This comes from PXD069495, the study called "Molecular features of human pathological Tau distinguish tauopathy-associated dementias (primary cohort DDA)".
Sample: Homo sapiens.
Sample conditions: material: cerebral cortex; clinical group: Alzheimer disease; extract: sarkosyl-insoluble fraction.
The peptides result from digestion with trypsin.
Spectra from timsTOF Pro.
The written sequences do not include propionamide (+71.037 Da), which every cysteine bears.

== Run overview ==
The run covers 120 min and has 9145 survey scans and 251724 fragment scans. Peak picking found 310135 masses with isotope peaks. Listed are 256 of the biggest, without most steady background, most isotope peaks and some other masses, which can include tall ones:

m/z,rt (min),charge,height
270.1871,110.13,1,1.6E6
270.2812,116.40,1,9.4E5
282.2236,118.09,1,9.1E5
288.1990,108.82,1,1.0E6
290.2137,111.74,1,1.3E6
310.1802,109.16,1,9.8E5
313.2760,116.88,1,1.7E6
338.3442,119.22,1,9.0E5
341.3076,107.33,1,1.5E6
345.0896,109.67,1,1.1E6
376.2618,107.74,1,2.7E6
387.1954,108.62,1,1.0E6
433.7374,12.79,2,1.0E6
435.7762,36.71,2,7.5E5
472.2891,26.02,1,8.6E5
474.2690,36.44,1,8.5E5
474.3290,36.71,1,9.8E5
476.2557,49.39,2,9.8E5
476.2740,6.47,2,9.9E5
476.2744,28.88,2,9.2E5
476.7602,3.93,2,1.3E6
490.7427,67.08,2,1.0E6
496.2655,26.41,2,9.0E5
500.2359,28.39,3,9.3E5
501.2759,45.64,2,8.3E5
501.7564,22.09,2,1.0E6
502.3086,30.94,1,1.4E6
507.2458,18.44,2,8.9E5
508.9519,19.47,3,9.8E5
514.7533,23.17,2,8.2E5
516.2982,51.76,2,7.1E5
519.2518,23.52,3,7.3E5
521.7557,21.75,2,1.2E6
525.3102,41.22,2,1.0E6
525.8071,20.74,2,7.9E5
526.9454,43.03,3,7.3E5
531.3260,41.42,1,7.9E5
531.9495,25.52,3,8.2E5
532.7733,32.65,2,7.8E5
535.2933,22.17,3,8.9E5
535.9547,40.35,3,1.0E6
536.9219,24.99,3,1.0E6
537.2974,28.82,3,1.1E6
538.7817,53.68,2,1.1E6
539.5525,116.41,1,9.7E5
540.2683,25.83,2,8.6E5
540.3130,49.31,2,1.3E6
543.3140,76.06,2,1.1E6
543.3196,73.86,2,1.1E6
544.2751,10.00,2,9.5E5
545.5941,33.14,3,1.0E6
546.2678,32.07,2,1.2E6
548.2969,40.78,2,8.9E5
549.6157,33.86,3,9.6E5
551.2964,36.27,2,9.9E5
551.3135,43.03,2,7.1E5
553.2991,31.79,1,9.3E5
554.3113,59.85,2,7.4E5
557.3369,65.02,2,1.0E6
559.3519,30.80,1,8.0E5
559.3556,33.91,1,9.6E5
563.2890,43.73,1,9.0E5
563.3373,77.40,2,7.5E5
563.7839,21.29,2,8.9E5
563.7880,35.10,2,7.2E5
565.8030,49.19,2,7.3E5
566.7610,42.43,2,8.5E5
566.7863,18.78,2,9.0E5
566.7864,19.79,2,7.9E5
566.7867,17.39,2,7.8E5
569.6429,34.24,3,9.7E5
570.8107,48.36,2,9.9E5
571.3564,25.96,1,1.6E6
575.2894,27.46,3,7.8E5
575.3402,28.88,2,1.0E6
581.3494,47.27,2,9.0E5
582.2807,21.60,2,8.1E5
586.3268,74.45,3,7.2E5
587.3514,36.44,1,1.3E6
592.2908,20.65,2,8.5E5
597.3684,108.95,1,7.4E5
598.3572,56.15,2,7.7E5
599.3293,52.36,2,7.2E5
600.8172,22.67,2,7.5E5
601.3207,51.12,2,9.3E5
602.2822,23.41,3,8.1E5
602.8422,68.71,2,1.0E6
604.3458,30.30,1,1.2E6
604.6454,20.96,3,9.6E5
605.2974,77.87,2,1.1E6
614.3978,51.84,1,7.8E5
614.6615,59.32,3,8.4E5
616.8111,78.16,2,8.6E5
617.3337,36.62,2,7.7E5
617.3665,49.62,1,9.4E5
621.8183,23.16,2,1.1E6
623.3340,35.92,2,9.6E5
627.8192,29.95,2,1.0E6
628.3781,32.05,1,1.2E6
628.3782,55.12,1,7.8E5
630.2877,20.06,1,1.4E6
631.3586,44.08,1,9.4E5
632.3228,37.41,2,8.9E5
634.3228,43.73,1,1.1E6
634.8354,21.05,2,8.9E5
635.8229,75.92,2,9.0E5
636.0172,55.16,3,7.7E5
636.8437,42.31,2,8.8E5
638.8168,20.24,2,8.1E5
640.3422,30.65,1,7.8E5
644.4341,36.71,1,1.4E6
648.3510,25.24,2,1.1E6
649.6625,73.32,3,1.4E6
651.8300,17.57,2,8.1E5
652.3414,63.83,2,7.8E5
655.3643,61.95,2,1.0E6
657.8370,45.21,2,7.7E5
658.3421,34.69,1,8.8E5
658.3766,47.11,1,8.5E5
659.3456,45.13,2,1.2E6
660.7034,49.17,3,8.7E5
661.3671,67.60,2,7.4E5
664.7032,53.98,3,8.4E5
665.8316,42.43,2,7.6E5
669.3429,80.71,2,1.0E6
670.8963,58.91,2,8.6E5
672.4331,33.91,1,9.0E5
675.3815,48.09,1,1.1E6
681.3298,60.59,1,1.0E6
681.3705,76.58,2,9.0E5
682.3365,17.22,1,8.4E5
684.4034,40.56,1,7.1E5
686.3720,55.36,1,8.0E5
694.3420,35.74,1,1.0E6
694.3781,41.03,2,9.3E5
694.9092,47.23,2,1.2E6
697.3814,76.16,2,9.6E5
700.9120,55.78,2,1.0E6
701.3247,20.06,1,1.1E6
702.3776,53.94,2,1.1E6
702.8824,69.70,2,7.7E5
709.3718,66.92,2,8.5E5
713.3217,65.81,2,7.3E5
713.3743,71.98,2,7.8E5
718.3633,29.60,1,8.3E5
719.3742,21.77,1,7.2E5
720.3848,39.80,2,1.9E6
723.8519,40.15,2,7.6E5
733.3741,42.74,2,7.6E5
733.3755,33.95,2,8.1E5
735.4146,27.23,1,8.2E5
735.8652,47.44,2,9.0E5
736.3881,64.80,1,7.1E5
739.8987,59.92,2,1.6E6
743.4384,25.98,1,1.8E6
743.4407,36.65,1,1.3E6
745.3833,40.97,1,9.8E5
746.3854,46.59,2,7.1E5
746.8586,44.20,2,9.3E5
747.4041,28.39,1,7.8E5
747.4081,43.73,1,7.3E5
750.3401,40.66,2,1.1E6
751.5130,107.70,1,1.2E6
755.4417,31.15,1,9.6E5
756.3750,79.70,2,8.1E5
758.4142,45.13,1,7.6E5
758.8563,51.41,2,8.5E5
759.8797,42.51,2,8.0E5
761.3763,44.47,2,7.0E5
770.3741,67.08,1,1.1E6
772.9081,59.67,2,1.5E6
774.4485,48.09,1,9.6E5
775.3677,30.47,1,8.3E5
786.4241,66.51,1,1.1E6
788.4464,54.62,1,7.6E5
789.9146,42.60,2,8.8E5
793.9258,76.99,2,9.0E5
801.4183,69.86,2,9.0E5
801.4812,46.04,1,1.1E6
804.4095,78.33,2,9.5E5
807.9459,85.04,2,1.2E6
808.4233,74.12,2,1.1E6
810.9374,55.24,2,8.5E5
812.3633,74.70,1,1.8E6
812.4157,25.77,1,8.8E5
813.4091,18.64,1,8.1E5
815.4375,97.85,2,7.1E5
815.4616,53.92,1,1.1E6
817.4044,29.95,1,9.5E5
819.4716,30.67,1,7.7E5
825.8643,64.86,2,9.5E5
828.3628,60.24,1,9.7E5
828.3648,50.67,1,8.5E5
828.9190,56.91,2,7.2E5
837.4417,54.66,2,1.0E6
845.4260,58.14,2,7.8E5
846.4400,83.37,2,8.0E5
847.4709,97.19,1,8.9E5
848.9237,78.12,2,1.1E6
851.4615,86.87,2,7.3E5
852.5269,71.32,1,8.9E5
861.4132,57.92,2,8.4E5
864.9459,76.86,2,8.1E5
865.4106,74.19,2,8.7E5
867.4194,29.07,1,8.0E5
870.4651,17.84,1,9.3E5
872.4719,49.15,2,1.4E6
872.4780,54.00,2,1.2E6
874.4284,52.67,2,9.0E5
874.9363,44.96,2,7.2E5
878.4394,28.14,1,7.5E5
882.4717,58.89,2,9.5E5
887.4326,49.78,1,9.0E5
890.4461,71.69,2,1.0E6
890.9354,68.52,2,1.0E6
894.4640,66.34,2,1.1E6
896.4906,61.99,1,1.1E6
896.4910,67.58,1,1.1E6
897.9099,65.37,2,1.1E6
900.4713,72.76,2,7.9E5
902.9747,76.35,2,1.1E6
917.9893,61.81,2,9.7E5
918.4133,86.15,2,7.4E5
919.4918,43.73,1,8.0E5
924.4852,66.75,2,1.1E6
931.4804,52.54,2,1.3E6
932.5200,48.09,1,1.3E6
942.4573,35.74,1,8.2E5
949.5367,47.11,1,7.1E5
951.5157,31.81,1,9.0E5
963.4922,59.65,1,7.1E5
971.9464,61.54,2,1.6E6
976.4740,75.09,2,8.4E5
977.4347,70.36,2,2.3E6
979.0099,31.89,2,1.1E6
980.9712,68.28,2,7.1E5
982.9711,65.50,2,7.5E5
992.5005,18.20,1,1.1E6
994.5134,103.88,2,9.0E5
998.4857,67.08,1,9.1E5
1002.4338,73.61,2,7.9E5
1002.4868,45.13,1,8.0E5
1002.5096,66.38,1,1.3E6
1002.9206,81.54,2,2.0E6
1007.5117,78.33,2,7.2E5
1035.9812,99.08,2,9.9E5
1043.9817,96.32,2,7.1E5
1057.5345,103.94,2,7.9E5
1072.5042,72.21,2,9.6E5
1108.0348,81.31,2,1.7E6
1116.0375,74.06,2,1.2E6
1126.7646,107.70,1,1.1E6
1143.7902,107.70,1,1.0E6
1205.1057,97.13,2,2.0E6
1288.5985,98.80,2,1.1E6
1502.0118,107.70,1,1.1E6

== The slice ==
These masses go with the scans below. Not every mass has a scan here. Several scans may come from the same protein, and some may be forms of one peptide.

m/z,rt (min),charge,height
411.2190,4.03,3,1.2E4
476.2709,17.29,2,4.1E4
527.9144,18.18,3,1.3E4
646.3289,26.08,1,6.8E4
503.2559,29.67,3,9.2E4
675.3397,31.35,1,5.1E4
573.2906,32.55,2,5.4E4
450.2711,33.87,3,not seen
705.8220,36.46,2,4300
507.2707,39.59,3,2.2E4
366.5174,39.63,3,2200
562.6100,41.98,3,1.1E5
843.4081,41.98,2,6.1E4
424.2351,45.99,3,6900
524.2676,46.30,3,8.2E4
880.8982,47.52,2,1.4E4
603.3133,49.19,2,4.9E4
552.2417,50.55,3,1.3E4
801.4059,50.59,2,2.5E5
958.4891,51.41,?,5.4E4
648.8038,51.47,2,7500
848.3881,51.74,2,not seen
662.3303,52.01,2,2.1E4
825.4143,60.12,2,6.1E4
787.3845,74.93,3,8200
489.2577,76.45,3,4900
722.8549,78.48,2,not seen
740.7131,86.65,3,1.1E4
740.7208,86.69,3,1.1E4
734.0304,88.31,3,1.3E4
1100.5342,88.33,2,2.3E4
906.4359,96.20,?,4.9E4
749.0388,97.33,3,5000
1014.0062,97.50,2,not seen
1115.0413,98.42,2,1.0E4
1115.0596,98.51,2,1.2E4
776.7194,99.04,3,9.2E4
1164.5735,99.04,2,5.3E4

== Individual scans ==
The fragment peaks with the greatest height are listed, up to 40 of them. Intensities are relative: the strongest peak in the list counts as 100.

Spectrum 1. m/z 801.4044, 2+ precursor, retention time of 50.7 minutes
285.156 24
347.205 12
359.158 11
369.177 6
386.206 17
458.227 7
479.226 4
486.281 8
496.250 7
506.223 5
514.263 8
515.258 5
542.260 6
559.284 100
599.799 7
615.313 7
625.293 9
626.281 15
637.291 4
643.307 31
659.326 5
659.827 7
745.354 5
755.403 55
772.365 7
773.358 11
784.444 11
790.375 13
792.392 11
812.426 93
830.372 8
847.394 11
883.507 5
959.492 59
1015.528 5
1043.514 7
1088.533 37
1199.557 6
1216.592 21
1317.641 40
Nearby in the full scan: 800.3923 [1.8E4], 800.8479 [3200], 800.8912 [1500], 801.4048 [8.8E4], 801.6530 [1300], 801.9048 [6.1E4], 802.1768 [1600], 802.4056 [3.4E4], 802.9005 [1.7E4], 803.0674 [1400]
Possible identities: {"NAVTQEFGPVPDTAR": "99%"}
Labelled peaks: 347.205 (y3) | 559.284 (y5) | 755.403 (y7) | 812.426 (y8) | 959.492 (y9) | 1088.533 (y10) | 1216.592 (y11) | 1317.641 (y12) | 659.326 (y12(2+)) | 285.156 (b3) | 386.206 (b4) | 514.263 (b5) | 643.307 (b6) | 790.375 (b7) | 847.394 (b8) | 1043.514 (b10) | 542.260 (y5-17) | 1199.557 (y11-17) | 599.799 (y11-18(2+)) | 369.177 (b4-17) | 496.250 (b5-18) | 625.293 (b6-18) | 626.281 (b6-17) | 772.365 (b7-18) | 830.372 (b8-17) | 615.313 (a6) | 792.392 (prec-18(2+)) | 359.158 (int. TQE) | 458.227 (int. VTQE) | 506.223 (int. TQEF) | 659.827 (y12(2+) 13C)

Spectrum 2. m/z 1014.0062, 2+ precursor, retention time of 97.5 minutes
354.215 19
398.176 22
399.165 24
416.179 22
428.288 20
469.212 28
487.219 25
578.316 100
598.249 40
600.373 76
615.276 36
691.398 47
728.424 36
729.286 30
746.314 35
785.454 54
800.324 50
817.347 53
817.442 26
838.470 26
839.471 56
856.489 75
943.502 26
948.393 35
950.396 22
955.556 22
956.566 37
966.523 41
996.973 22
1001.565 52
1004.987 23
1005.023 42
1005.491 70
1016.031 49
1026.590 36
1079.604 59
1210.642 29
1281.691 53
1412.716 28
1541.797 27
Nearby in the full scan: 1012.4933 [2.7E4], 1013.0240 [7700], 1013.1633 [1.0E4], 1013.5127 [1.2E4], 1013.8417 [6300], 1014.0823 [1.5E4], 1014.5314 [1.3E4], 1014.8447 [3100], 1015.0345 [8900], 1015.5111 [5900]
Possible identities: {"QDATAQMAMLQFISSGLSK": "98%"}
Labelled peaks: 578.316 (y6) | 691.398 (y7) | 838.470 (y8) | 966.523 (y9) | 1079.604 (y10) | 1210.642 (y11) | 1281.691 (y12) | 1412.716 (y13) | 416.179 (b4) | 487.219 (b5) | 615.276 (b6) | 746.314 (b7) | 817.347 (b8) | 948.393 (b9) | 469.212 (b5-18) | 598.249 (b6-17) | 729.286 (b7-17) | 800.324 (b8-17) | 1004.987 (prec-18(2+)) | 1005.491 (prec-17(2+))

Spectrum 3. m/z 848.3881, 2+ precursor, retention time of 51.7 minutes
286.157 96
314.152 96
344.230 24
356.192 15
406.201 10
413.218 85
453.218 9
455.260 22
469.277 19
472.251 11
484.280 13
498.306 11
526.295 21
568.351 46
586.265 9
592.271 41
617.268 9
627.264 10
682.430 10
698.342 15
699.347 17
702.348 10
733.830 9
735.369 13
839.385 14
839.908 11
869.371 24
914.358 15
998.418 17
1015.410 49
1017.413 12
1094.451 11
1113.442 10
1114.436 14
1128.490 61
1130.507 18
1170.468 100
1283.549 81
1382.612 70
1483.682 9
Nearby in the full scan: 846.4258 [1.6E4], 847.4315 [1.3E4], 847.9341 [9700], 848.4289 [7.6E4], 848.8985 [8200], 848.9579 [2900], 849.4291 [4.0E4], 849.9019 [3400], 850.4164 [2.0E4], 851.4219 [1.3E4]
Possible identities: {"[+27.9949]-WVVIGDENYGEGSSR": "90%"}
Labelled peaks: 406.201 (y4) | 592.271 (y6) | 869.371 (y8) | 998.418 (y9) | 1113.442 (y10) | 1170.468 (y11) | 1283.549 (y12) | 1382.612 (y13) | 314.152 (b2) | 413.218 (b3) | 526.295 (b4) | 698.342 (b6) | 286.157 (a2) | 498.306 (a4) | 839.385 (prec-18(2+))

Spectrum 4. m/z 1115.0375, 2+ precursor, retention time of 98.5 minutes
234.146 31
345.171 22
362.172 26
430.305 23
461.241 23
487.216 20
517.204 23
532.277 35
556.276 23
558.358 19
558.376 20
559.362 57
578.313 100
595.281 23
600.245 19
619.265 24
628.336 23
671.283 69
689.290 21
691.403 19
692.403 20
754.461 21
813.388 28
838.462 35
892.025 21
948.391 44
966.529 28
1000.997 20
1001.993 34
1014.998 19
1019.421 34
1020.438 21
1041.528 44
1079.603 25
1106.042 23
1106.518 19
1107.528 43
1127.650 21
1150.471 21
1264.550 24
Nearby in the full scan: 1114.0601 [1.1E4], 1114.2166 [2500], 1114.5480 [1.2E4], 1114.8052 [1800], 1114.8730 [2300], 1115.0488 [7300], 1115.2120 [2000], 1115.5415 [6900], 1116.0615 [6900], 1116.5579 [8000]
Relative to scan 2, the neutral mass is about 202.06 Da heavier. Recurring here: scan 2's y6, y7, y8, y9 and y10. Shifted by that mass: scan 2's b5 to 689.290 (b7 here), b7 to 948.391 (b9 here), b8 to 1019.421 (b10 here), b9 to 1150.471 (b11 here).
Possible identities: {"AMQDATAQMAMLQFISSGLSK": "99%"}
Labelled peaks: 234.146 (y2) | 578.313 (y6) | 691.403 (y7) | 838.462 (y8) | 966.529 (y9) | 1079.603 (y10) | 517.204 (b5) | 689.290 (b7) | 948.391 (b9) | 1019.421 (b10) | 1150.471 (b11) | 600.245 (b6-18) | 671.283 (b7-18) | 1106.042 (prec-18(2+)) | 1106.518 (prec-17(2+))

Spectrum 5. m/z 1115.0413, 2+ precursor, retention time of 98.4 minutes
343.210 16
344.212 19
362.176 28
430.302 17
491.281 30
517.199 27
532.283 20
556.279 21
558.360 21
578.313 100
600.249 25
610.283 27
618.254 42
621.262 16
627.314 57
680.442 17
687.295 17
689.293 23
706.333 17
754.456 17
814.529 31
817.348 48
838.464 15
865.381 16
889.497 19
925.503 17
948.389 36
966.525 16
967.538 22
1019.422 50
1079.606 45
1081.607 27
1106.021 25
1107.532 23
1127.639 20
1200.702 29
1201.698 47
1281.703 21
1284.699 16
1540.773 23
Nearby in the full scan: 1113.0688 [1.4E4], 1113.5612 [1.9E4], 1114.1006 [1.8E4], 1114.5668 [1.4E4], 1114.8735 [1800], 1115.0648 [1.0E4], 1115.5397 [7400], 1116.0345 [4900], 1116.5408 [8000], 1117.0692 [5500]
Same precursor as scan 4 and at about the same time. The peaks in common include that scan's b7, b9, b10, y6, y8, y9 and y10.
Possible identities: {"AMQDATAQMAMLQFISSGLSK": "99%"}
Labelled peaks: 491.281 (y5) | 578.313 (y6) | 838.464 (y8) | 966.525 (y9) | 1079.606 (y10) | 1540.773 (y14) | 618.254 (b6) | 689.293 (b7) | 817.348 (b8) | 948.389 (b9) | 1019.422 (b10) | 600.249 (b6-18) | 1106.021 (prec-18(2+))

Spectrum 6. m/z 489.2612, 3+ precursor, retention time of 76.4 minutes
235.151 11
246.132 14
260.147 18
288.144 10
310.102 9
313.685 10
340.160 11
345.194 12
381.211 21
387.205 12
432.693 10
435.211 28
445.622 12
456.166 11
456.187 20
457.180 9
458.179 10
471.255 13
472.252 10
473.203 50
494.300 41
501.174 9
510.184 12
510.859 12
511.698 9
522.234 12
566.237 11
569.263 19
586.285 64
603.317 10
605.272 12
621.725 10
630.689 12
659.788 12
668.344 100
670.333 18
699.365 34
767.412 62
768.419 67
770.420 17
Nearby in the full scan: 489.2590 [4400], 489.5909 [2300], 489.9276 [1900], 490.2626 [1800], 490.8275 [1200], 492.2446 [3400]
Possible identities: {"DNKDLIVCLFSK": "99%"}
Labelled peaks: 381.211 (y3) | 494.300 (y4) | 668.344 (y5) | 767.412 (y6) | 473.203 (b4) | 586.285 (b5) | 699.365 (b6) | 340.160 (b3-18) | 456.166 (b4-17) | 569.263 (b5-17) | 387.205 (int. IVC) | 471.255 (int. NKDL)

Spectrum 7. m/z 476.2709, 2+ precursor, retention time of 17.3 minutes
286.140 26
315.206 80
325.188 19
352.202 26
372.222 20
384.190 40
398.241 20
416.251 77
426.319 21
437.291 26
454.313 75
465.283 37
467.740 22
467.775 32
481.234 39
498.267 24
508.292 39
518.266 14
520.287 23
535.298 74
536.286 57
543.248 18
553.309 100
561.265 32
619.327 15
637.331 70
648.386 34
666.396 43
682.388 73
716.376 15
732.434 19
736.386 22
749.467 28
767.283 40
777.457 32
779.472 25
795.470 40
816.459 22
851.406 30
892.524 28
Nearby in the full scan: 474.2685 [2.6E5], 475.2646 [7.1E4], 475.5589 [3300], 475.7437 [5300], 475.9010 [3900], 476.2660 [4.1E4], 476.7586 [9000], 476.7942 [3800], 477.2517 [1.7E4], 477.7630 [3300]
Possible identities: unidentified

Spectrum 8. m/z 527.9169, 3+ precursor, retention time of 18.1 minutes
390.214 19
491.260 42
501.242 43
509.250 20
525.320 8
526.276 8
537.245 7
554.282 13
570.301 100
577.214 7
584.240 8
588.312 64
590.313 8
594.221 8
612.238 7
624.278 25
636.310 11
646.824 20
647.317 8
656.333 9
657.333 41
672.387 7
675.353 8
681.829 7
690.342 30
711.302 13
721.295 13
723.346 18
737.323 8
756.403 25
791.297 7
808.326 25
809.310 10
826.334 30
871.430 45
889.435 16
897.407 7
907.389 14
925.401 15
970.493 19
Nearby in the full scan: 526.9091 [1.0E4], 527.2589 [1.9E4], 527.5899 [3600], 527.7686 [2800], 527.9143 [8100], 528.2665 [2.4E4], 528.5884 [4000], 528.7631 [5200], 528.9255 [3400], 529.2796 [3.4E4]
Possible identities: {"DSSGQHVDVS[-18.0106]PTSQR": "85%"}
Labelled peaks: 390.214 (y3) | 491.260 (y4) | 588.312 (y5) | 657.333 (y6) | 756.403 (y7) | 871.430 (y8) | 970.493 (y9) | 554.282 (y10(2+)) | 646.824 (y12(2+)) | 690.342 (y13(2+)) | 612.238 (b6) | 711.302 (b7) | 826.334 (b8) | 925.401 (b9) | 570.301 (y5-18) | 681.829 (y13-17(2+)) | 808.326 (b8-18) | 809.310 (b8-17) | 907.389 (b9-18) | 584.240 (a6) | 897.407 (a9)

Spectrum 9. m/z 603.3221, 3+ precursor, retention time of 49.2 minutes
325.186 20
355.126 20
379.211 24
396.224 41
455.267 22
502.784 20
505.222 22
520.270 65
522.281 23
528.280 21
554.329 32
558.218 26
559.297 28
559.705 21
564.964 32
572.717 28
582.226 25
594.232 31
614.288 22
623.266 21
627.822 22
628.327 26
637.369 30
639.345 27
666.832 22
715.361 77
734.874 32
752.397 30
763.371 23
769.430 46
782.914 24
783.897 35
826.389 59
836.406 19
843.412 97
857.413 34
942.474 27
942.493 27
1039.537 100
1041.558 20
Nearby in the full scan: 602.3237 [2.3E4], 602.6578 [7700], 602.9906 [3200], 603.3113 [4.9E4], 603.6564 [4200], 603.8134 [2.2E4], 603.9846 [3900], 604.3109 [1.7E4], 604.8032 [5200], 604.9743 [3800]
Possible identities: {"LQVNVTNPVQCSLHGK": "90%"}
Labelled peaks: 715.361 (y6) | 843.412 (y7) | 942.474 (y8) | 1039.537 (y9) | 520.270 (y9(2+)) | 627.822 (y11(2+)) | 783.897 (y14(2+)) | 455.267 (b4) | 554.329 (b5) | 769.430 (b7) | 826.389 (y7-17) | 637.369 (b6-18) | 752.397 (b7-17) | 325.186 (int. PVQ) | 628.327 (y11(2+) 13C)

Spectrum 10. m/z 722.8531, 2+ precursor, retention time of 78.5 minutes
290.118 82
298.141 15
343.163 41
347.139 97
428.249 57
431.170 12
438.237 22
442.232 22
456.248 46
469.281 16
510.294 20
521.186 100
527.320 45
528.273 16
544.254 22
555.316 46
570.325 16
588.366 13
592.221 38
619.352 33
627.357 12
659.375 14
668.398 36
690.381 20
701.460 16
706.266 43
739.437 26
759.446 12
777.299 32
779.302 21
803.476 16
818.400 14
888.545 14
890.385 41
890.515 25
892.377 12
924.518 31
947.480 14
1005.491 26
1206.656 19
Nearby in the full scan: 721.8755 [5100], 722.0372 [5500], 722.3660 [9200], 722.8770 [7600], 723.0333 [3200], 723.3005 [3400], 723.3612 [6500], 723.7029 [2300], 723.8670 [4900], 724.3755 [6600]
Possible identities: {"DLGGIVLANACGPC": "99%"}
Labelled peaks: 290.118 (y2) | 347.139 (y3) | 521.186 (y4) | 592.221 (y5) | 706.266 (y6) | 777.299 (y7) | 890.385 (y8) | 343.163 (b4) | 456.248 (b5) | 555.316 (b6) | 668.398 (b7) | 739.437 (b8) | 924.518 (b10) | 438.237 (b5-18) | 428.249 (a5) | 527.320 (a6) | 431.170 (int. ANAC)

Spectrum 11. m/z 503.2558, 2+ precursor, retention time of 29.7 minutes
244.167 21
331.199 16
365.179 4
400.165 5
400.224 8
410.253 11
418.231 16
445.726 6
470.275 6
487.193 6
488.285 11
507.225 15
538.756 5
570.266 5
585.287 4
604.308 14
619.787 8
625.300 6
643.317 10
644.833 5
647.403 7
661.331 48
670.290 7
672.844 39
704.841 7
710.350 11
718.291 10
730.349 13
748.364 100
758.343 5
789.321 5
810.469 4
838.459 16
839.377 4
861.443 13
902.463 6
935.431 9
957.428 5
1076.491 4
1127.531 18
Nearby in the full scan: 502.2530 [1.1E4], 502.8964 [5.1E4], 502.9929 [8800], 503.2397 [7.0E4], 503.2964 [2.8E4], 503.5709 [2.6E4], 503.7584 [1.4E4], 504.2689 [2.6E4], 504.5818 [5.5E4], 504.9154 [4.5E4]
Possible identities: {"GSLSGWSSPK": "99%"}
Labelled peaks: 244.167 (y2) | 331.199 (y3) | 418.231 (y4) | 604.308 (y5) | 661.331 (y6) | 748.364 (y7) | 861.443 (y8) | 400.224 (y4-18) | 643.317 (y6-18) | 730.349 (y7-18) | 570.266 (b6-18)

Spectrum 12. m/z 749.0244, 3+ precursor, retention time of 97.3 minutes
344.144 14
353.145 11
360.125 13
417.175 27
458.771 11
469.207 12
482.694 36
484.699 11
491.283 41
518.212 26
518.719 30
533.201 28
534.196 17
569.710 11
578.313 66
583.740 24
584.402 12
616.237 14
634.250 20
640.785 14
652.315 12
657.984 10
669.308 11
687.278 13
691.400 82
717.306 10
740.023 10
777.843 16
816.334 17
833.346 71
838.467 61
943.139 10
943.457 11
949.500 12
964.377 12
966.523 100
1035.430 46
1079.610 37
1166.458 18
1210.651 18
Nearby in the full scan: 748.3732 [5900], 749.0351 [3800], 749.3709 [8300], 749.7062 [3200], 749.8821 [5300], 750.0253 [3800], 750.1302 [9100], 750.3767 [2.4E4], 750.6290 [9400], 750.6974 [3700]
Compared with scan 5, the neutral mass is about 15.98 Da heavier. Recurring here: that scan's y5, y6, y8, y9 and y10. Moved by the same mass: that scan's b6 to 634.250, b8 to 833.346, b9 to 964.377.
Possible identities: {"AM[+15.9949]QDATAQMAMLQFISSGLSK": "99%"}
Labelled peaks: 491.283 (y5) | 578.313 (y6) | 691.400 (y7) | 838.467 (y8) | 966.523 (y9) | 1079.610 (y10) | 1210.651 (y11) | 533.201 (b5) | 634.250 (b6) | 833.346 (b8) | 964.377 (b9) | 1035.430 (b10) | 1166.458 (b11) | 949.500 (y9-17) | 469.207 (b5-64) | 616.237 (b6-18) | 687.278 (b7-18)

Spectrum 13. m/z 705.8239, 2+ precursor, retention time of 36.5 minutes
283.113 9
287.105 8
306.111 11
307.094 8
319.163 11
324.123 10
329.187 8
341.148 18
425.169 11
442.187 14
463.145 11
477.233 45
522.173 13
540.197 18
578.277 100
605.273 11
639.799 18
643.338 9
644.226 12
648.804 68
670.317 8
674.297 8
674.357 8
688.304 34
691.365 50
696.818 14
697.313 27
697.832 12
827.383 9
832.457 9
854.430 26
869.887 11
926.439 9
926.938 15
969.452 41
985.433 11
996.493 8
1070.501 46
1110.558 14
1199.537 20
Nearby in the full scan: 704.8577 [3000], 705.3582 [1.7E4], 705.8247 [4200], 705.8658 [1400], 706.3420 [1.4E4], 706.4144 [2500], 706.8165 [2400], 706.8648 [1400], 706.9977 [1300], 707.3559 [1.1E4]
Possible identities: {"NPETDYLTGTDGK": "99%"}
Labelled peaks: 319.163 (y3) | 477.233 (y5) | 578.277 (y6) | 691.365 (y7) | 854.430 (y8) | 969.452 (y9) | 1070.501 (y10) | 1199.537 (y11) | 648.804 (y12(2+)) | 341.148 (b3) | 442.187 (b4) | 639.799 (y12-18(2+)) | 324.123 (b3-17) | 425.169 (b4-17) | 540.197 (b5-17) | 696.818 (prec-18(2+)) | 697.313 (prec-17(2+))

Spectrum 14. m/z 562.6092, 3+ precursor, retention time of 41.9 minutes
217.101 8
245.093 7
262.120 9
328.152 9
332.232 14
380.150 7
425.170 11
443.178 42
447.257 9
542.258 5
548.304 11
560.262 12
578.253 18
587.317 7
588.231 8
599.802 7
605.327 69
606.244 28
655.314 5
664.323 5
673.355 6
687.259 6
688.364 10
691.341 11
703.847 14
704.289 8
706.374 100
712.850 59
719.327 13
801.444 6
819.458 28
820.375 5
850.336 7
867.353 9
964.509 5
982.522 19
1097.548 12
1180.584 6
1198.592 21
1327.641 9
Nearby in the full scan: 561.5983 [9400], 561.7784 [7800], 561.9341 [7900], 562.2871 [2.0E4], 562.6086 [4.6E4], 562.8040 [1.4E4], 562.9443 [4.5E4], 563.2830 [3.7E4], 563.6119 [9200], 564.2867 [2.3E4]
Possible identities: {"FNPETDYLTGTDGKK": "99%"}
Labelled peaks: 332.232 (y3) | 447.257 (y4) | 548.304 (y5) | 605.327 (y6) | 706.374 (y7) | 819.458 (y8) | 982.522 (y9) | 1097.548 (y10) | 1198.592 (y11) | 599.802 (y11(2+)) | 1327.641 (y12) | 664.323 (y12(2+)) | 712.850 (y13(2+)) | 262.120 (b2) | 704.289 (b6) | 867.353 (b7) | 587.317 (y6-18) | 688.364 (y7-18) | 801.444 (y8-18) | 964.509 (y9-18) | 1180.584 (y11-18) | 655.314 (y12-18(2+)) | 703.847 (y13-18(2+)) | 245.093 (b2-17) | 687.259 (b6-17) | 328.152 (int. PET) | 443.178 (int. PETD) | 606.244 (int. PETDY) | 719.327 (int. PETDYL)

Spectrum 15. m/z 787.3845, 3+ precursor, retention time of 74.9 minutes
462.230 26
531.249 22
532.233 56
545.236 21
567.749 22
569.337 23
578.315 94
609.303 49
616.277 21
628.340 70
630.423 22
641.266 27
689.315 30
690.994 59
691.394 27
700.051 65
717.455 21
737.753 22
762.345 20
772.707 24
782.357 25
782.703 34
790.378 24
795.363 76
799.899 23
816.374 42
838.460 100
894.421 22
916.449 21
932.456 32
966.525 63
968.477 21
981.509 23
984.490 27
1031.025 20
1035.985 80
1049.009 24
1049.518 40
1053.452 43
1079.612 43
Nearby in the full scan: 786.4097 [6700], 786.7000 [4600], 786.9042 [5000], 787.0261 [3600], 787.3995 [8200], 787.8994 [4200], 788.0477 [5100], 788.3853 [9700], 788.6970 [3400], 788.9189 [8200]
Against scan 12, this peptide measures about 115.08 Da heavier. Shared peaks include scan 12's y6, y7, y8, y9 and y10.
Possible identities: {"VAMQDATAQM[+15.9949]AM[+15.9949]LQFISSGLSK": "90%"}
Labelled peaks: 578.315 (y6) | 691.394 (y7) | 838.460 (y8) | 966.525 (y9) | 1079.612 (y10) | 545.236 (b5) | 616.277 (b6)

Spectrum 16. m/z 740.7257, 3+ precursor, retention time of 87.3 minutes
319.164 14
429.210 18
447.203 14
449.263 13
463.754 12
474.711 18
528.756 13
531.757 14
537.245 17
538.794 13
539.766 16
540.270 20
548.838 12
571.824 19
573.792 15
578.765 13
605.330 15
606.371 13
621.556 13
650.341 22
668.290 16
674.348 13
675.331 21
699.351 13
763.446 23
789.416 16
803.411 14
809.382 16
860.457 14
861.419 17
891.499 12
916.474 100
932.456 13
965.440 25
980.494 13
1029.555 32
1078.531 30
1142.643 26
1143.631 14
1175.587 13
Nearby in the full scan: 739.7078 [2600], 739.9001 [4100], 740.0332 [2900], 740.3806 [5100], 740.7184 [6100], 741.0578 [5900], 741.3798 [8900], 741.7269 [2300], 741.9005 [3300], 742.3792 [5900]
Possible identities: {"GHLDNISNNLLIGAINIEN[+0.9840]GK": "75%", "GHLDNISNNLLIGAIN[+0.9840]IENGK": "10%"}
Labelled peaks, assuming the first: 319.164 (y3) | 675.331 (y6) | 916.474 (y9) | 1029.555 (y10) | 1142.643 (y11) | 571.824 (y11(2+)) | 537.245 (b5) | 965.440 (b9) | 1078.531 (b10) | 539.766 (b10(2+)) | 474.711 (b9-17(2+)) | 429.210 (int. NISN) | 540.270 (b10(2+) 13C)

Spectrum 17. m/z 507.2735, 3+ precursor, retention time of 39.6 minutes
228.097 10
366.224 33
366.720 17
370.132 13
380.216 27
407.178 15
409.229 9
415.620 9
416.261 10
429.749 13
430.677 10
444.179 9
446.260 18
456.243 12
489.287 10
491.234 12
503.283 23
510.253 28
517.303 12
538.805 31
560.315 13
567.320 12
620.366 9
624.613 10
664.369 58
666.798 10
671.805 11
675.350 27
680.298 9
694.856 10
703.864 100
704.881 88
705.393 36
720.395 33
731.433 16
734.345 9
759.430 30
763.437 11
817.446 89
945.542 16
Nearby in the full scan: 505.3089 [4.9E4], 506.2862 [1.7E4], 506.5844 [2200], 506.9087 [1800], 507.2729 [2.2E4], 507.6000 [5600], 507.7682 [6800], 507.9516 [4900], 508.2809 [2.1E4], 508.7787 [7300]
Possible identities: {"IGSESTKPPITFDK": "99%"}
Labelled peaks: 510.253 (y4) | 720.395 (y6) | 817.446 (y7) | 409.229 (y7(2+)) | 945.542 (y8) | 567.320 (y10(2+)) | 675.350 (y12(2+)) | 703.864 (y13(2+)) | 694.856 (y13-18(2+))

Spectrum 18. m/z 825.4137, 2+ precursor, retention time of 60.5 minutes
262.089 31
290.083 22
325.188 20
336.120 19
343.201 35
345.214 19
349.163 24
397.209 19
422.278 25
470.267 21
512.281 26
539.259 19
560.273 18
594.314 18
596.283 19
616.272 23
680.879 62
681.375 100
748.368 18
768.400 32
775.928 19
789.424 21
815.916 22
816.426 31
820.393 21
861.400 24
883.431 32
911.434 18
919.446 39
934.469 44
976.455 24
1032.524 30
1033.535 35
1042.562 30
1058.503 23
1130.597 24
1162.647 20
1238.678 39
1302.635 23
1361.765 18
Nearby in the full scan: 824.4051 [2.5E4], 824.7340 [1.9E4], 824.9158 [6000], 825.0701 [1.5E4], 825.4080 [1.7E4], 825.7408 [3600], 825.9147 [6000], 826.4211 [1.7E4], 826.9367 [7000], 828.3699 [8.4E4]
Possible identities: {"DCPTGILNVDEFKK": "60%"}
Labelled peaks: 422.278 (y3) | 1162.647 (y10) | 680.879 (y12(2+)) | 290.083 (b2) | 262.089 (a2) | 681.375 (y12(2+) 13C)

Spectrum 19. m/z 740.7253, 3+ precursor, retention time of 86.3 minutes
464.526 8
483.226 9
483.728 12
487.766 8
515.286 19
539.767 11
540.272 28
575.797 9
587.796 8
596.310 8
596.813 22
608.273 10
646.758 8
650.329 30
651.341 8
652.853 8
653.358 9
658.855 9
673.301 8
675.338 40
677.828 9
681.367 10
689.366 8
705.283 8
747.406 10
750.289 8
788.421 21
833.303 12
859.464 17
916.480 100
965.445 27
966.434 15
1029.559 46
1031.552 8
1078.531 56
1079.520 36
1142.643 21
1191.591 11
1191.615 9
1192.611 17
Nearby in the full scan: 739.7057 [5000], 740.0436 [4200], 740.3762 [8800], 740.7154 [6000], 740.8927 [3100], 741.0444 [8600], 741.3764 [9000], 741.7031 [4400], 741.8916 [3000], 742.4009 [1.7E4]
Possible identities: {"GHLDNISNNLLIGAINIEN[+0.9840]GK": "75%", "GHLDNISNNLLIGAIN[+0.9840]IENGK": "15%"}
Labelled peaks, assuming the first: 675.338 (y6) | 788.421 (y7) | 859.464 (y8) | 916.480 (y9) | 1029.559 (y10) | 515.286 (y10(2+)) | 1142.643 (y11) | 650.329 (b6) | 965.445 (b9) | 483.226 (b9(2+)) | 1078.531 (b10) | 539.767 (b10(2+)) | 1191.615 (b11) | 596.310 (b11(2+)) | 652.853 (b12(2+)) | 681.367 (b13(2+)) | 587.796 (b11-17(2+)) | 653.358 (b12(2+) 13C)

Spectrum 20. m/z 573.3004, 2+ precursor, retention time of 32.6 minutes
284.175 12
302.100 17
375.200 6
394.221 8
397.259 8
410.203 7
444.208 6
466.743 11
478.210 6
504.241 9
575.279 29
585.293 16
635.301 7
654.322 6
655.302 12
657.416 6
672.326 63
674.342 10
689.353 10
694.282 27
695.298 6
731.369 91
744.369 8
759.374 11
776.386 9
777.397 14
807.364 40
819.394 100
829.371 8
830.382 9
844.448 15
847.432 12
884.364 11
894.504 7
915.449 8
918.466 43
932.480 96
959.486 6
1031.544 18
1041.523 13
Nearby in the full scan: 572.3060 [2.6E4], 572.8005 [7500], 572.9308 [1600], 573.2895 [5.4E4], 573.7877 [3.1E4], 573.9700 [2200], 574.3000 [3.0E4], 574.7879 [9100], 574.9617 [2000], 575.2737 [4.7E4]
Possible identities: {"NVLFSCHVR": "99%"}
Labelled peaks: 585.293 (y4) | 672.326 (y5) | 819.394 (y6) | 410.203 (y6(2+)) | 932.480 (y7) | 466.743 (y7(2+)) | 1031.544 (y8) | 394.221 (y3-17) | 654.322 (y5-18) | 655.302 (y5-17) | 915.449 (y7-17)

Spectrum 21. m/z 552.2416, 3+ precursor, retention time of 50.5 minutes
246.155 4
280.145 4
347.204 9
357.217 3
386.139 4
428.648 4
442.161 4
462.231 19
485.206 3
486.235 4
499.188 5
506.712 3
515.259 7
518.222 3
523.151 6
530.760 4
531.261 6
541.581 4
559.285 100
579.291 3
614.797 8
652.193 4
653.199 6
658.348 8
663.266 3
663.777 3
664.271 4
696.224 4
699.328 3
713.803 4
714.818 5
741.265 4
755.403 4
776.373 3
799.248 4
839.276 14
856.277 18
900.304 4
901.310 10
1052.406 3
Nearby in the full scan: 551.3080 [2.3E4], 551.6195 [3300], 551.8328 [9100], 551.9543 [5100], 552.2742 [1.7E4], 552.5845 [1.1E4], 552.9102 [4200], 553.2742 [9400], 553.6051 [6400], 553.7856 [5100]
Compared with scan 1, the neutral mass is about 52.91 Da heavier. The peaks in common include that scan's y3, y5 and y7. Moved by the same mass: that scan's b6 to 696.224, b8 to 900.304.
Possible identities: {"NAVTQEFGPVPDTAR, carrying an iron(III) ion in place of three protons (+52.911 Da) at an undetermined site": "90%"}
Labelled peaks: 246.155 (y2) | 347.204 (y3) | 462.231 (y4) | 559.285 (y5) | 280.145 (y5(2+)) | 658.348 (y6) | 755.403 (y7) | 696.224 (b6) | 900.304 (b8)

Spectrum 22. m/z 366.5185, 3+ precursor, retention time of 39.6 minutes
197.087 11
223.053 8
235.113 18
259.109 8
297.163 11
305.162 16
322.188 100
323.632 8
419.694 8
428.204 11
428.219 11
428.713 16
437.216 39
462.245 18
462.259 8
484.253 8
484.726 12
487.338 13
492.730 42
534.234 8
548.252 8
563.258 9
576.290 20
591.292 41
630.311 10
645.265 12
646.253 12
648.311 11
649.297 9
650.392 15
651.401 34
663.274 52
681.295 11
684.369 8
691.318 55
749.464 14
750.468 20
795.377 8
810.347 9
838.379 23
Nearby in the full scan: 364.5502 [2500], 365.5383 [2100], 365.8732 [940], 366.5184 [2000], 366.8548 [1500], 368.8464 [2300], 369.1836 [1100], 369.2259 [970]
Possible identities: {"LEFDRDFR": "99%"}
Labelled peaks: 322.188 (y2) | 437.216 (y3) | 297.163 (y4(2+)) | 428.204 (y6(2+)) | 492.730 (y7(2+)) | 305.162 (y2-17) | 576.290 (y4-17) | 691.318 (y5-17) | 838.379 (y6-17) | 419.694 (y6-17(2+)) | 534.234 (int. FDRD)

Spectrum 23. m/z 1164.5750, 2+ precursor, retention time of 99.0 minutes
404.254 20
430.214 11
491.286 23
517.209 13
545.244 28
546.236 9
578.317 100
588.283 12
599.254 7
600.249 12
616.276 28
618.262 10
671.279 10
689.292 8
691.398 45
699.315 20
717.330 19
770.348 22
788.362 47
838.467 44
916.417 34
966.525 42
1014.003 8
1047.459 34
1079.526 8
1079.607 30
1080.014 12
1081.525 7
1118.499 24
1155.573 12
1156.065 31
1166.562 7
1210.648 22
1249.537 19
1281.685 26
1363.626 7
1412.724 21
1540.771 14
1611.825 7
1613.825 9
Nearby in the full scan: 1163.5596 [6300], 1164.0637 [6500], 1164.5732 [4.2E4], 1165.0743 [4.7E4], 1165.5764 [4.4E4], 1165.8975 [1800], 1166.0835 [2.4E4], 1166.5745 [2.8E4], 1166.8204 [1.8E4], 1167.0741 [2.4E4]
Relative to scan 15, this peptide measures about 32.00 Da lighter. Shared peaks include scan 15's b5, b6, y6, y7, y8, y9 and y10.
Possible identities: {"VAMQDATAQMAMLQFISSGLSK": "99%"}
Labelled peaks: 404.254 (y4) | 491.286 (y5) | 578.317 (y6) | 691.398 (y7) | 838.467 (y8) | 966.525 (y9) | 1079.607 (y10) | 1210.648 (y11) | 1281.685 (y12) | 1412.724 (y13) | 1540.771 (y14) | 1611.825 (y15) | 1014.003 (y19(2+)) | 1079.526 (y20(2+)) | 430.214 (b4) | 545.244 (b5) | 616.276 (b6) | 717.330 (b7) | 788.362 (b8) | 916.417 (b9) | 1047.459 (b10) | 1118.499 (b11) | 1249.537 (b12) | 599.254 (b6-17) | 699.315 (b7-18) | 770.348 (b8-18) | 588.283 (a6) | 1155.573 (prec-18(2+)) | 1156.065 (prec-17(2+))

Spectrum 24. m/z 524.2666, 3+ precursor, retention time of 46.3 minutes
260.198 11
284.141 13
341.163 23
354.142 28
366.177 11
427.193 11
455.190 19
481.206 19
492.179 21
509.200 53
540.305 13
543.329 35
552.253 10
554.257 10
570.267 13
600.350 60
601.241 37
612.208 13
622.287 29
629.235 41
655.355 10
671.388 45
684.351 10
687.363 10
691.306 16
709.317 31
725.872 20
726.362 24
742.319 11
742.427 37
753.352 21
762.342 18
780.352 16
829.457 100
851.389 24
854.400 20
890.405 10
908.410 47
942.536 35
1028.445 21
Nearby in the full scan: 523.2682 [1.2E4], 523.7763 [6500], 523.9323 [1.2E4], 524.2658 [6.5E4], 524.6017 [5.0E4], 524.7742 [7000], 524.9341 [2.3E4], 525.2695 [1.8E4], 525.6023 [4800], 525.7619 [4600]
Possible identities: {"CTTDHISAAGPWLK": "99%"}
Labelled peaks: 260.198 (y2) | 543.329 (y4) | 600.350 (y5) | 671.388 (y6) | 742.427 (y7) | 829.457 (y8) | 942.536 (y9) | 540.305 (y10(2+)) | 492.179 (b4) | 629.235 (b5) | 742.319 (b6) | 1028.445 (b10) | 601.241 (a5) | 284.141 (int. PW) | 341.163 (int. GPW) | 354.142 (int. TDH) | 366.177 (int. DHI) | 455.190 (int. TTDH)

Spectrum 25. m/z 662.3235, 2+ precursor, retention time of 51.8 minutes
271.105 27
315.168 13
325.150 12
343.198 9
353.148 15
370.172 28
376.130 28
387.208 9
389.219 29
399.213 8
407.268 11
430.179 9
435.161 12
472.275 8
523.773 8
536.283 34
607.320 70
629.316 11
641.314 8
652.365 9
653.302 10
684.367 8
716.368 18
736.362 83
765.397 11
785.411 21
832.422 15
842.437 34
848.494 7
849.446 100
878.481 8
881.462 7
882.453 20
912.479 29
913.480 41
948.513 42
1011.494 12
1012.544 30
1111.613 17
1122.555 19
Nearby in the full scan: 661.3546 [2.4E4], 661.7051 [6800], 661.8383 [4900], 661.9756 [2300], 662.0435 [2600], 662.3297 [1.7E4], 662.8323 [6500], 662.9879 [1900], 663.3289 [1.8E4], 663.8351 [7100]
Possible identities: {"SNCVLEAFGNAK": "99%"}
Labelled peaks: 536.283 (y5) | 607.320 (y6) | 736.362 (y7) | 849.446 (y8) | 948.513 (y9) | 1122.555 (y10) | 376.130 (b3) | 315.168 (y3-17) | 832.422 (y8-17) | 387.208 (int. CVL)

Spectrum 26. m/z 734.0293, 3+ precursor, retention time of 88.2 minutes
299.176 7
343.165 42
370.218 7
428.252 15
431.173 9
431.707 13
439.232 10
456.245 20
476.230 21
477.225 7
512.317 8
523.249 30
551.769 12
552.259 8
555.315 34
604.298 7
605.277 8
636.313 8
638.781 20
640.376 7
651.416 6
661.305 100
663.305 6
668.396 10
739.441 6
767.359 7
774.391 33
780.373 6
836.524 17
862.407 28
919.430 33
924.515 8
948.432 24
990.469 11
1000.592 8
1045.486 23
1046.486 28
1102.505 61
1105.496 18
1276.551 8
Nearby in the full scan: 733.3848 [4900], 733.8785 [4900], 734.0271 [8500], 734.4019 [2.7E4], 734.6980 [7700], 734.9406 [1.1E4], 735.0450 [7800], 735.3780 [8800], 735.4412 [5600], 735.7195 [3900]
Against scan 10, the neutral mass is about 755.37 Da heavier. Shared peaks include scan 10's b4, b5, b6, b7, b8 and b10. Moved by the same mass: that scan's y2 to 1045.486 (y8 here), y3 to 1102.505 (y9 here), y4 to 1276.551 (y10 here).
Possible identities: {"DLGGIVLANACGPCIGQWDR": "99%"}
Labelled peaks: 476.230 (y3) | 661.305 (y5) | 774.391 (y6) | 948.432 (y7) | 1045.486 (y8) | 523.249 (y8(2+)) | 1102.505 (y9) | 551.769 (y9(2+)) | 1276.551 (y10) | 638.781 (y10(2+)) | 343.165 (b4) | 456.245 (b5) | 555.315 (b6) | 668.396 (b7) | 739.441 (b8) | 924.515 (b10) | 428.252 (a5) | 431.173 (int. ANAC) | 1046.486 (y8 13C)

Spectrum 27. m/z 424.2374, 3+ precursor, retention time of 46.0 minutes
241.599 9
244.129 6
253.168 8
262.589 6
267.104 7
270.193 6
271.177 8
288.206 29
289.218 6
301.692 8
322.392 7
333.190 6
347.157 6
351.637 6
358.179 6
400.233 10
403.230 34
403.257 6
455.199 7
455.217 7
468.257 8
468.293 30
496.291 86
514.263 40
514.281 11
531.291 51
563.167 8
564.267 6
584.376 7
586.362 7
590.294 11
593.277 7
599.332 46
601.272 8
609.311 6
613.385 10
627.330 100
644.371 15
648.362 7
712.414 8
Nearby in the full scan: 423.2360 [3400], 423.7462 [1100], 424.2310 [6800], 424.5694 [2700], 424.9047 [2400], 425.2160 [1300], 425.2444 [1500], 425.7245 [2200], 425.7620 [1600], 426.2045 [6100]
Possible identities: {"LRPEMLQDLR": "99%"}
Labelled peaks: 288.206 (y2) | 403.230 (y3) | 531.291 (y4) | 644.371 (y5) | 270.193 (b2) | 496.291 (b4) | 627.330 (b5) | 271.177 (y2-17) | 514.263 (y4-17) | 253.168 (b2-17) | 609.311 (b5-18) | 468.293 (a4) | 599.332 (a5)

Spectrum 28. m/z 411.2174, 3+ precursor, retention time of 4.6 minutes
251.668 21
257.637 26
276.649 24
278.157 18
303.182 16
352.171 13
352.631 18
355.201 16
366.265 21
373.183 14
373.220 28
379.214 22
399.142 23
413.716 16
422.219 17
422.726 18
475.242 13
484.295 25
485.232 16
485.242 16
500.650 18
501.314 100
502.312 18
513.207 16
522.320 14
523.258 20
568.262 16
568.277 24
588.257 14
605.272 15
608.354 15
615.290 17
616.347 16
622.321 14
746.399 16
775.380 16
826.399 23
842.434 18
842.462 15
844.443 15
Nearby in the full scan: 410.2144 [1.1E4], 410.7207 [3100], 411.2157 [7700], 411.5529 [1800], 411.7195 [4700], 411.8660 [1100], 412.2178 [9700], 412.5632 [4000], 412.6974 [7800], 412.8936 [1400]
Possible identities: no reliable match

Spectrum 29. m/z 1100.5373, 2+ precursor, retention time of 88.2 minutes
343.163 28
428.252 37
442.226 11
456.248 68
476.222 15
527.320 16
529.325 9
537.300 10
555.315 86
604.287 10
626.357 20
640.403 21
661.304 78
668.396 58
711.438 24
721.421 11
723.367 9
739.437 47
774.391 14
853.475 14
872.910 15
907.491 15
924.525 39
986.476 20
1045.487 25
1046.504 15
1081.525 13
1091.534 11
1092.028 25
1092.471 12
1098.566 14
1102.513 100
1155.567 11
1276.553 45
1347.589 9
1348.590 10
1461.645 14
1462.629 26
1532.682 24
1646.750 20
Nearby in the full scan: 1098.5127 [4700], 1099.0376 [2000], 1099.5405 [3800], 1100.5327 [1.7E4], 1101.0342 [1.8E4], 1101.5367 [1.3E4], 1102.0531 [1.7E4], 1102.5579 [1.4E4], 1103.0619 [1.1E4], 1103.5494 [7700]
Same neutral mass as scan 26, in a different charge state and at about the same time. Shared peaks include scan 26's b8, b10, y3, y5, y6, y8, y9 and y10.
Possible identities: {"DLGGIVLANACGPCIGQWDR": "99%"}
Labelled peaks: 476.222 (y3) | 604.287 (y4) | 661.304 (y5) | 774.391 (y6) | 1045.487 (y8) | 1102.513 (y9) | 1276.553 (y10) | 1347.589 (y11) | 1461.645 (y12) | 1532.682 (y13) | 872.910 (y15(2+)) | 986.476 (y18(2+)) | 343.163 (b4) | 456.248 (b5) | 555.315 (b6) | 668.396 (b7) | 739.437 (b8) | 853.475 (b9) | 924.525 (b10) | 1098.566 (b11) | 1155.567 (b12) | 537.300 (b6-18) | 721.421 (b8-18) | 907.491 (b10-17) | 1081.525 (b11-17) | 428.252 (a5) | 527.320 (a6) | 640.403 (a7) | 711.438 (a8) | 1091.534 (prec-18(2+)) | 1092.028 (prec-17(2+)) | 1348.590 (y11 13C)

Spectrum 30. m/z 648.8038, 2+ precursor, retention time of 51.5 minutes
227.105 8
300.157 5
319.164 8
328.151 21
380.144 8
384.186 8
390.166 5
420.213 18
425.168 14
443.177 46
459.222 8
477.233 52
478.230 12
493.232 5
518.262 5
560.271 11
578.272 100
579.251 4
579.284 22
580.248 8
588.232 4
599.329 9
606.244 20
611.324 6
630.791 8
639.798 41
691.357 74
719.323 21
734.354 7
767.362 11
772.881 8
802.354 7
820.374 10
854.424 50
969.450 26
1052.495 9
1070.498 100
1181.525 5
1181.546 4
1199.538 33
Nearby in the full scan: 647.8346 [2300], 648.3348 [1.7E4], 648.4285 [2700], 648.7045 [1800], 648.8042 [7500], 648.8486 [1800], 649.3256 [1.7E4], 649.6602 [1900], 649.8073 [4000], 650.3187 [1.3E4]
Relative to scan 13, this peptide measures about 114.04 Da lighter. Recurring here: that scan's y3, y5, y6, y7, y8, y9, y10 and y11. Shifted by that mass: that scan's b3 to 227.105 (b2 here), b4 to 328.151 (b3 here).
Possible identities: {"PETDYLTGTDGK": "99%"}
Labelled peaks: 319.164 (y3) | 420.213 (y4) | 477.233 (y5) | 578.272 (y6) | 691.357 (y7) | 854.424 (y8) | 969.450 (y9) | 1070.498 (y10) | 1199.538 (y11) | 227.105 (b2) | 328.151 (b3) | 443.177 (b4) | 606.244 (b5) | 719.323 (b6) | 820.374 (b7) | 459.222 (y5-18) | 560.271 (y6-18) | 1052.495 (y10-18) | 1181.525 (y11-18) | 425.168 (b4-18) | 588.232 (b5-18) | 802.354 (b7-18) | 300.157 (a3) | 639.798 (prec-18(2+)) | 380.144 (int. TDY) | 493.232 (int. TDYL)

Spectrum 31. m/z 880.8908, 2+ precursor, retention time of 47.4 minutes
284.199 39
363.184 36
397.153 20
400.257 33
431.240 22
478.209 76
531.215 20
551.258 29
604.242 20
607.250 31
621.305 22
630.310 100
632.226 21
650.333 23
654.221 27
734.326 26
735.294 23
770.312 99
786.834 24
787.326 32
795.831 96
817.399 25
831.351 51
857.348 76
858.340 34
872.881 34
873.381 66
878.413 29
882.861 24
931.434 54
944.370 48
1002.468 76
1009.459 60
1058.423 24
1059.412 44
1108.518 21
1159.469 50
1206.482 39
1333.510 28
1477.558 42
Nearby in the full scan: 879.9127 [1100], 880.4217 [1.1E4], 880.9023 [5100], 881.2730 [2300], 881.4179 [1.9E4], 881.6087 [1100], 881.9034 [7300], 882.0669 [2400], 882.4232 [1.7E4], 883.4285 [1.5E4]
Possible identities: {"GLIGSCTNSSYEDMGR": "99%"}
Labelled peaks: 363.184 (y3) | 478.209 (y4) | 607.250 (y5) | 770.312 (y6) | 857.348 (y7) | 944.370 (y8) | 1058.423 (y9) | 1159.469 (y10) | 1333.510 (y11) | 1477.558 (y13) | 795.831 (y14(2+)) | 284.199 (b3) | 817.399 (b8) | 786.834 (y14-18(2+)) | 787.326 (y14-17(2+))

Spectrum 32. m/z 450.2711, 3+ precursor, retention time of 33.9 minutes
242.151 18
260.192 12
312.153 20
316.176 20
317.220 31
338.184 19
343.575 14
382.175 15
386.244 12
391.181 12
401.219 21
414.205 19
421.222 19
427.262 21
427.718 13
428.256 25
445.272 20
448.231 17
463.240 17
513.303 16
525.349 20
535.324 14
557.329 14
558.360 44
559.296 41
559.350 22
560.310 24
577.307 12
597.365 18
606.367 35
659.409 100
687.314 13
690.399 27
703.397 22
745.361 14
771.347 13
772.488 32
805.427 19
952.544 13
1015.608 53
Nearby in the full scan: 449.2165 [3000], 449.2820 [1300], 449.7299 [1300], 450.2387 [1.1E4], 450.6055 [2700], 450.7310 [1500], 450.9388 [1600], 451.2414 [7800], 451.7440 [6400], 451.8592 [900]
Possible identities: {"HPVDKLTIQGLK": "99%"}
Labelled peaks: 260.192 (y2) | 317.220 (y3) | 445.272 (y4) | 558.360 (y5) | 659.409 (y6) | 772.488 (y7) | 1015.608 (y9) | 606.367 (y11(2+)) | 577.307 (b5) | 690.399 (b6) | 427.262 (y4-18) | 428.256 (y4-17) | 597.365 (y11-18(2+)) | 316.176 (b3-18) | 559.296 (b5-18) | 242.151 (int. IQ) | 312.153 (int. PVD)

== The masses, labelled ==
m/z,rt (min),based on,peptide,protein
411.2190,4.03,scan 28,unassigned,-
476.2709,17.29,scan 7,unassigned,-
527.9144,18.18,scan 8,DSSGQHVDVS[-18.0106]PTSQR,ACO2
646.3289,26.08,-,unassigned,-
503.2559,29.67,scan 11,GSLSGWSSPK,ACO2
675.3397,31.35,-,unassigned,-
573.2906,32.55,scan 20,NVLFSCHVR,MYO1D
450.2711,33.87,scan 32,HPVDKLTIQGLK,ACO2
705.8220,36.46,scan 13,NPETDYLTGTDGK,ACO2
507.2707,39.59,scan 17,IGSESTKPPITFDK,MON2
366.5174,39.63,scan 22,LEFDRDFR,MYO1D
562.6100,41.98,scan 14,FNPETDYLTGTDGKK,ACO2
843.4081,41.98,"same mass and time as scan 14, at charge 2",FNPETDYLTGTDGKK,ACO2
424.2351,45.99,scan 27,LRPEMLQDLR,HPCA
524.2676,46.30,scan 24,CTTDHISAAGPWLK,ACO2
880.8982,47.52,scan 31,GLIGSCTNSSYEDMGR,ACO2
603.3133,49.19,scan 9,LQVNVTNPVQCSLHGK,MYO1D
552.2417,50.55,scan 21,"NAVTQEFGPVPDTAR plus an iron(III) ion in place of three protons (+52.911 Da), site not determined",ACO2
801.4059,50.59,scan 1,NAVTQEFGPVPDTAR,ACO2
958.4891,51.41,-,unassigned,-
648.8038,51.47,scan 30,PETDYLTGTDGK,ACO2
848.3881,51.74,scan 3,[+27.9949]-WVVIGDENYGEGSSR,ACO2
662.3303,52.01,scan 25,SNCVLEAFGNAK,MYO1D
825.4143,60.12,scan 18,DCPTGILNVDEFKK (uncertain),"HPCA, if the peptide is right"
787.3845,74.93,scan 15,VAMQDATAQM[+15.9949]AM[+15.9949]LQFISSGLSK,ACO2
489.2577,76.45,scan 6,DNKDLIVCLFSK,MYO1D
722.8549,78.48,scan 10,DLGGIVLANACGPC,ACO2
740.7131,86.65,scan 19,GHLDNISNNLLIGAINIEN[+0.9840]GK (site uncertain),ACO2
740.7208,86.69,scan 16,GHLDNISNNLLIGAINIEN[+0.9840]GK (site uncertain),ACO2
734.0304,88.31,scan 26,DLGGIVLANACGPCIGQWDR,ACO2
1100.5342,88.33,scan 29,DLGGIVLANACGPCIGQWDR,ACO2
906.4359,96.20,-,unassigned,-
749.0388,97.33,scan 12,AM[+15.9949]QDATAQMAMLQFISSGLSK,ACO2
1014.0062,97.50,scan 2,QDATAQMAMLQFISSGLSK,ACO2
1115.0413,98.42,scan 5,AMQDATAQMAMLQFISSGLSK,ACO2
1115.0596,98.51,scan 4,AMQDATAQMAMLQFISSGLSK,ACO2
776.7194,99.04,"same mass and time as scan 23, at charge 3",VAMQDATAQMAMLQFISSGLSK,ACO2
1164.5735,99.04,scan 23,VAMQDATAQMAMLQFISSGLSK,ACO2

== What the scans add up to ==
- Scans 1, 2, 3, 4, 5, 8, 10, 11, 12, 13, 14, 15, 16, 19, 21, 23, 24, 26, 29, 30, 31 and 32: 16 peptides of Aconitate hydratase, mitochondrial (ACO2, Q99798). These scans cover residues 96-117, 236-245, 380-395, 438-457, 507-521, 550-564, 592-605, 608-628, 634-648, 657-671 and 719-730 of its 780 residues.
- Scans 6, 9, 20, 22 and 25: 5 peptides of Unconventional myosin-Id (MYO1D, O94832). These scans cover residues 141-152, 497-504, 856-864, 923-934 and 960-975 of its 1006 residues.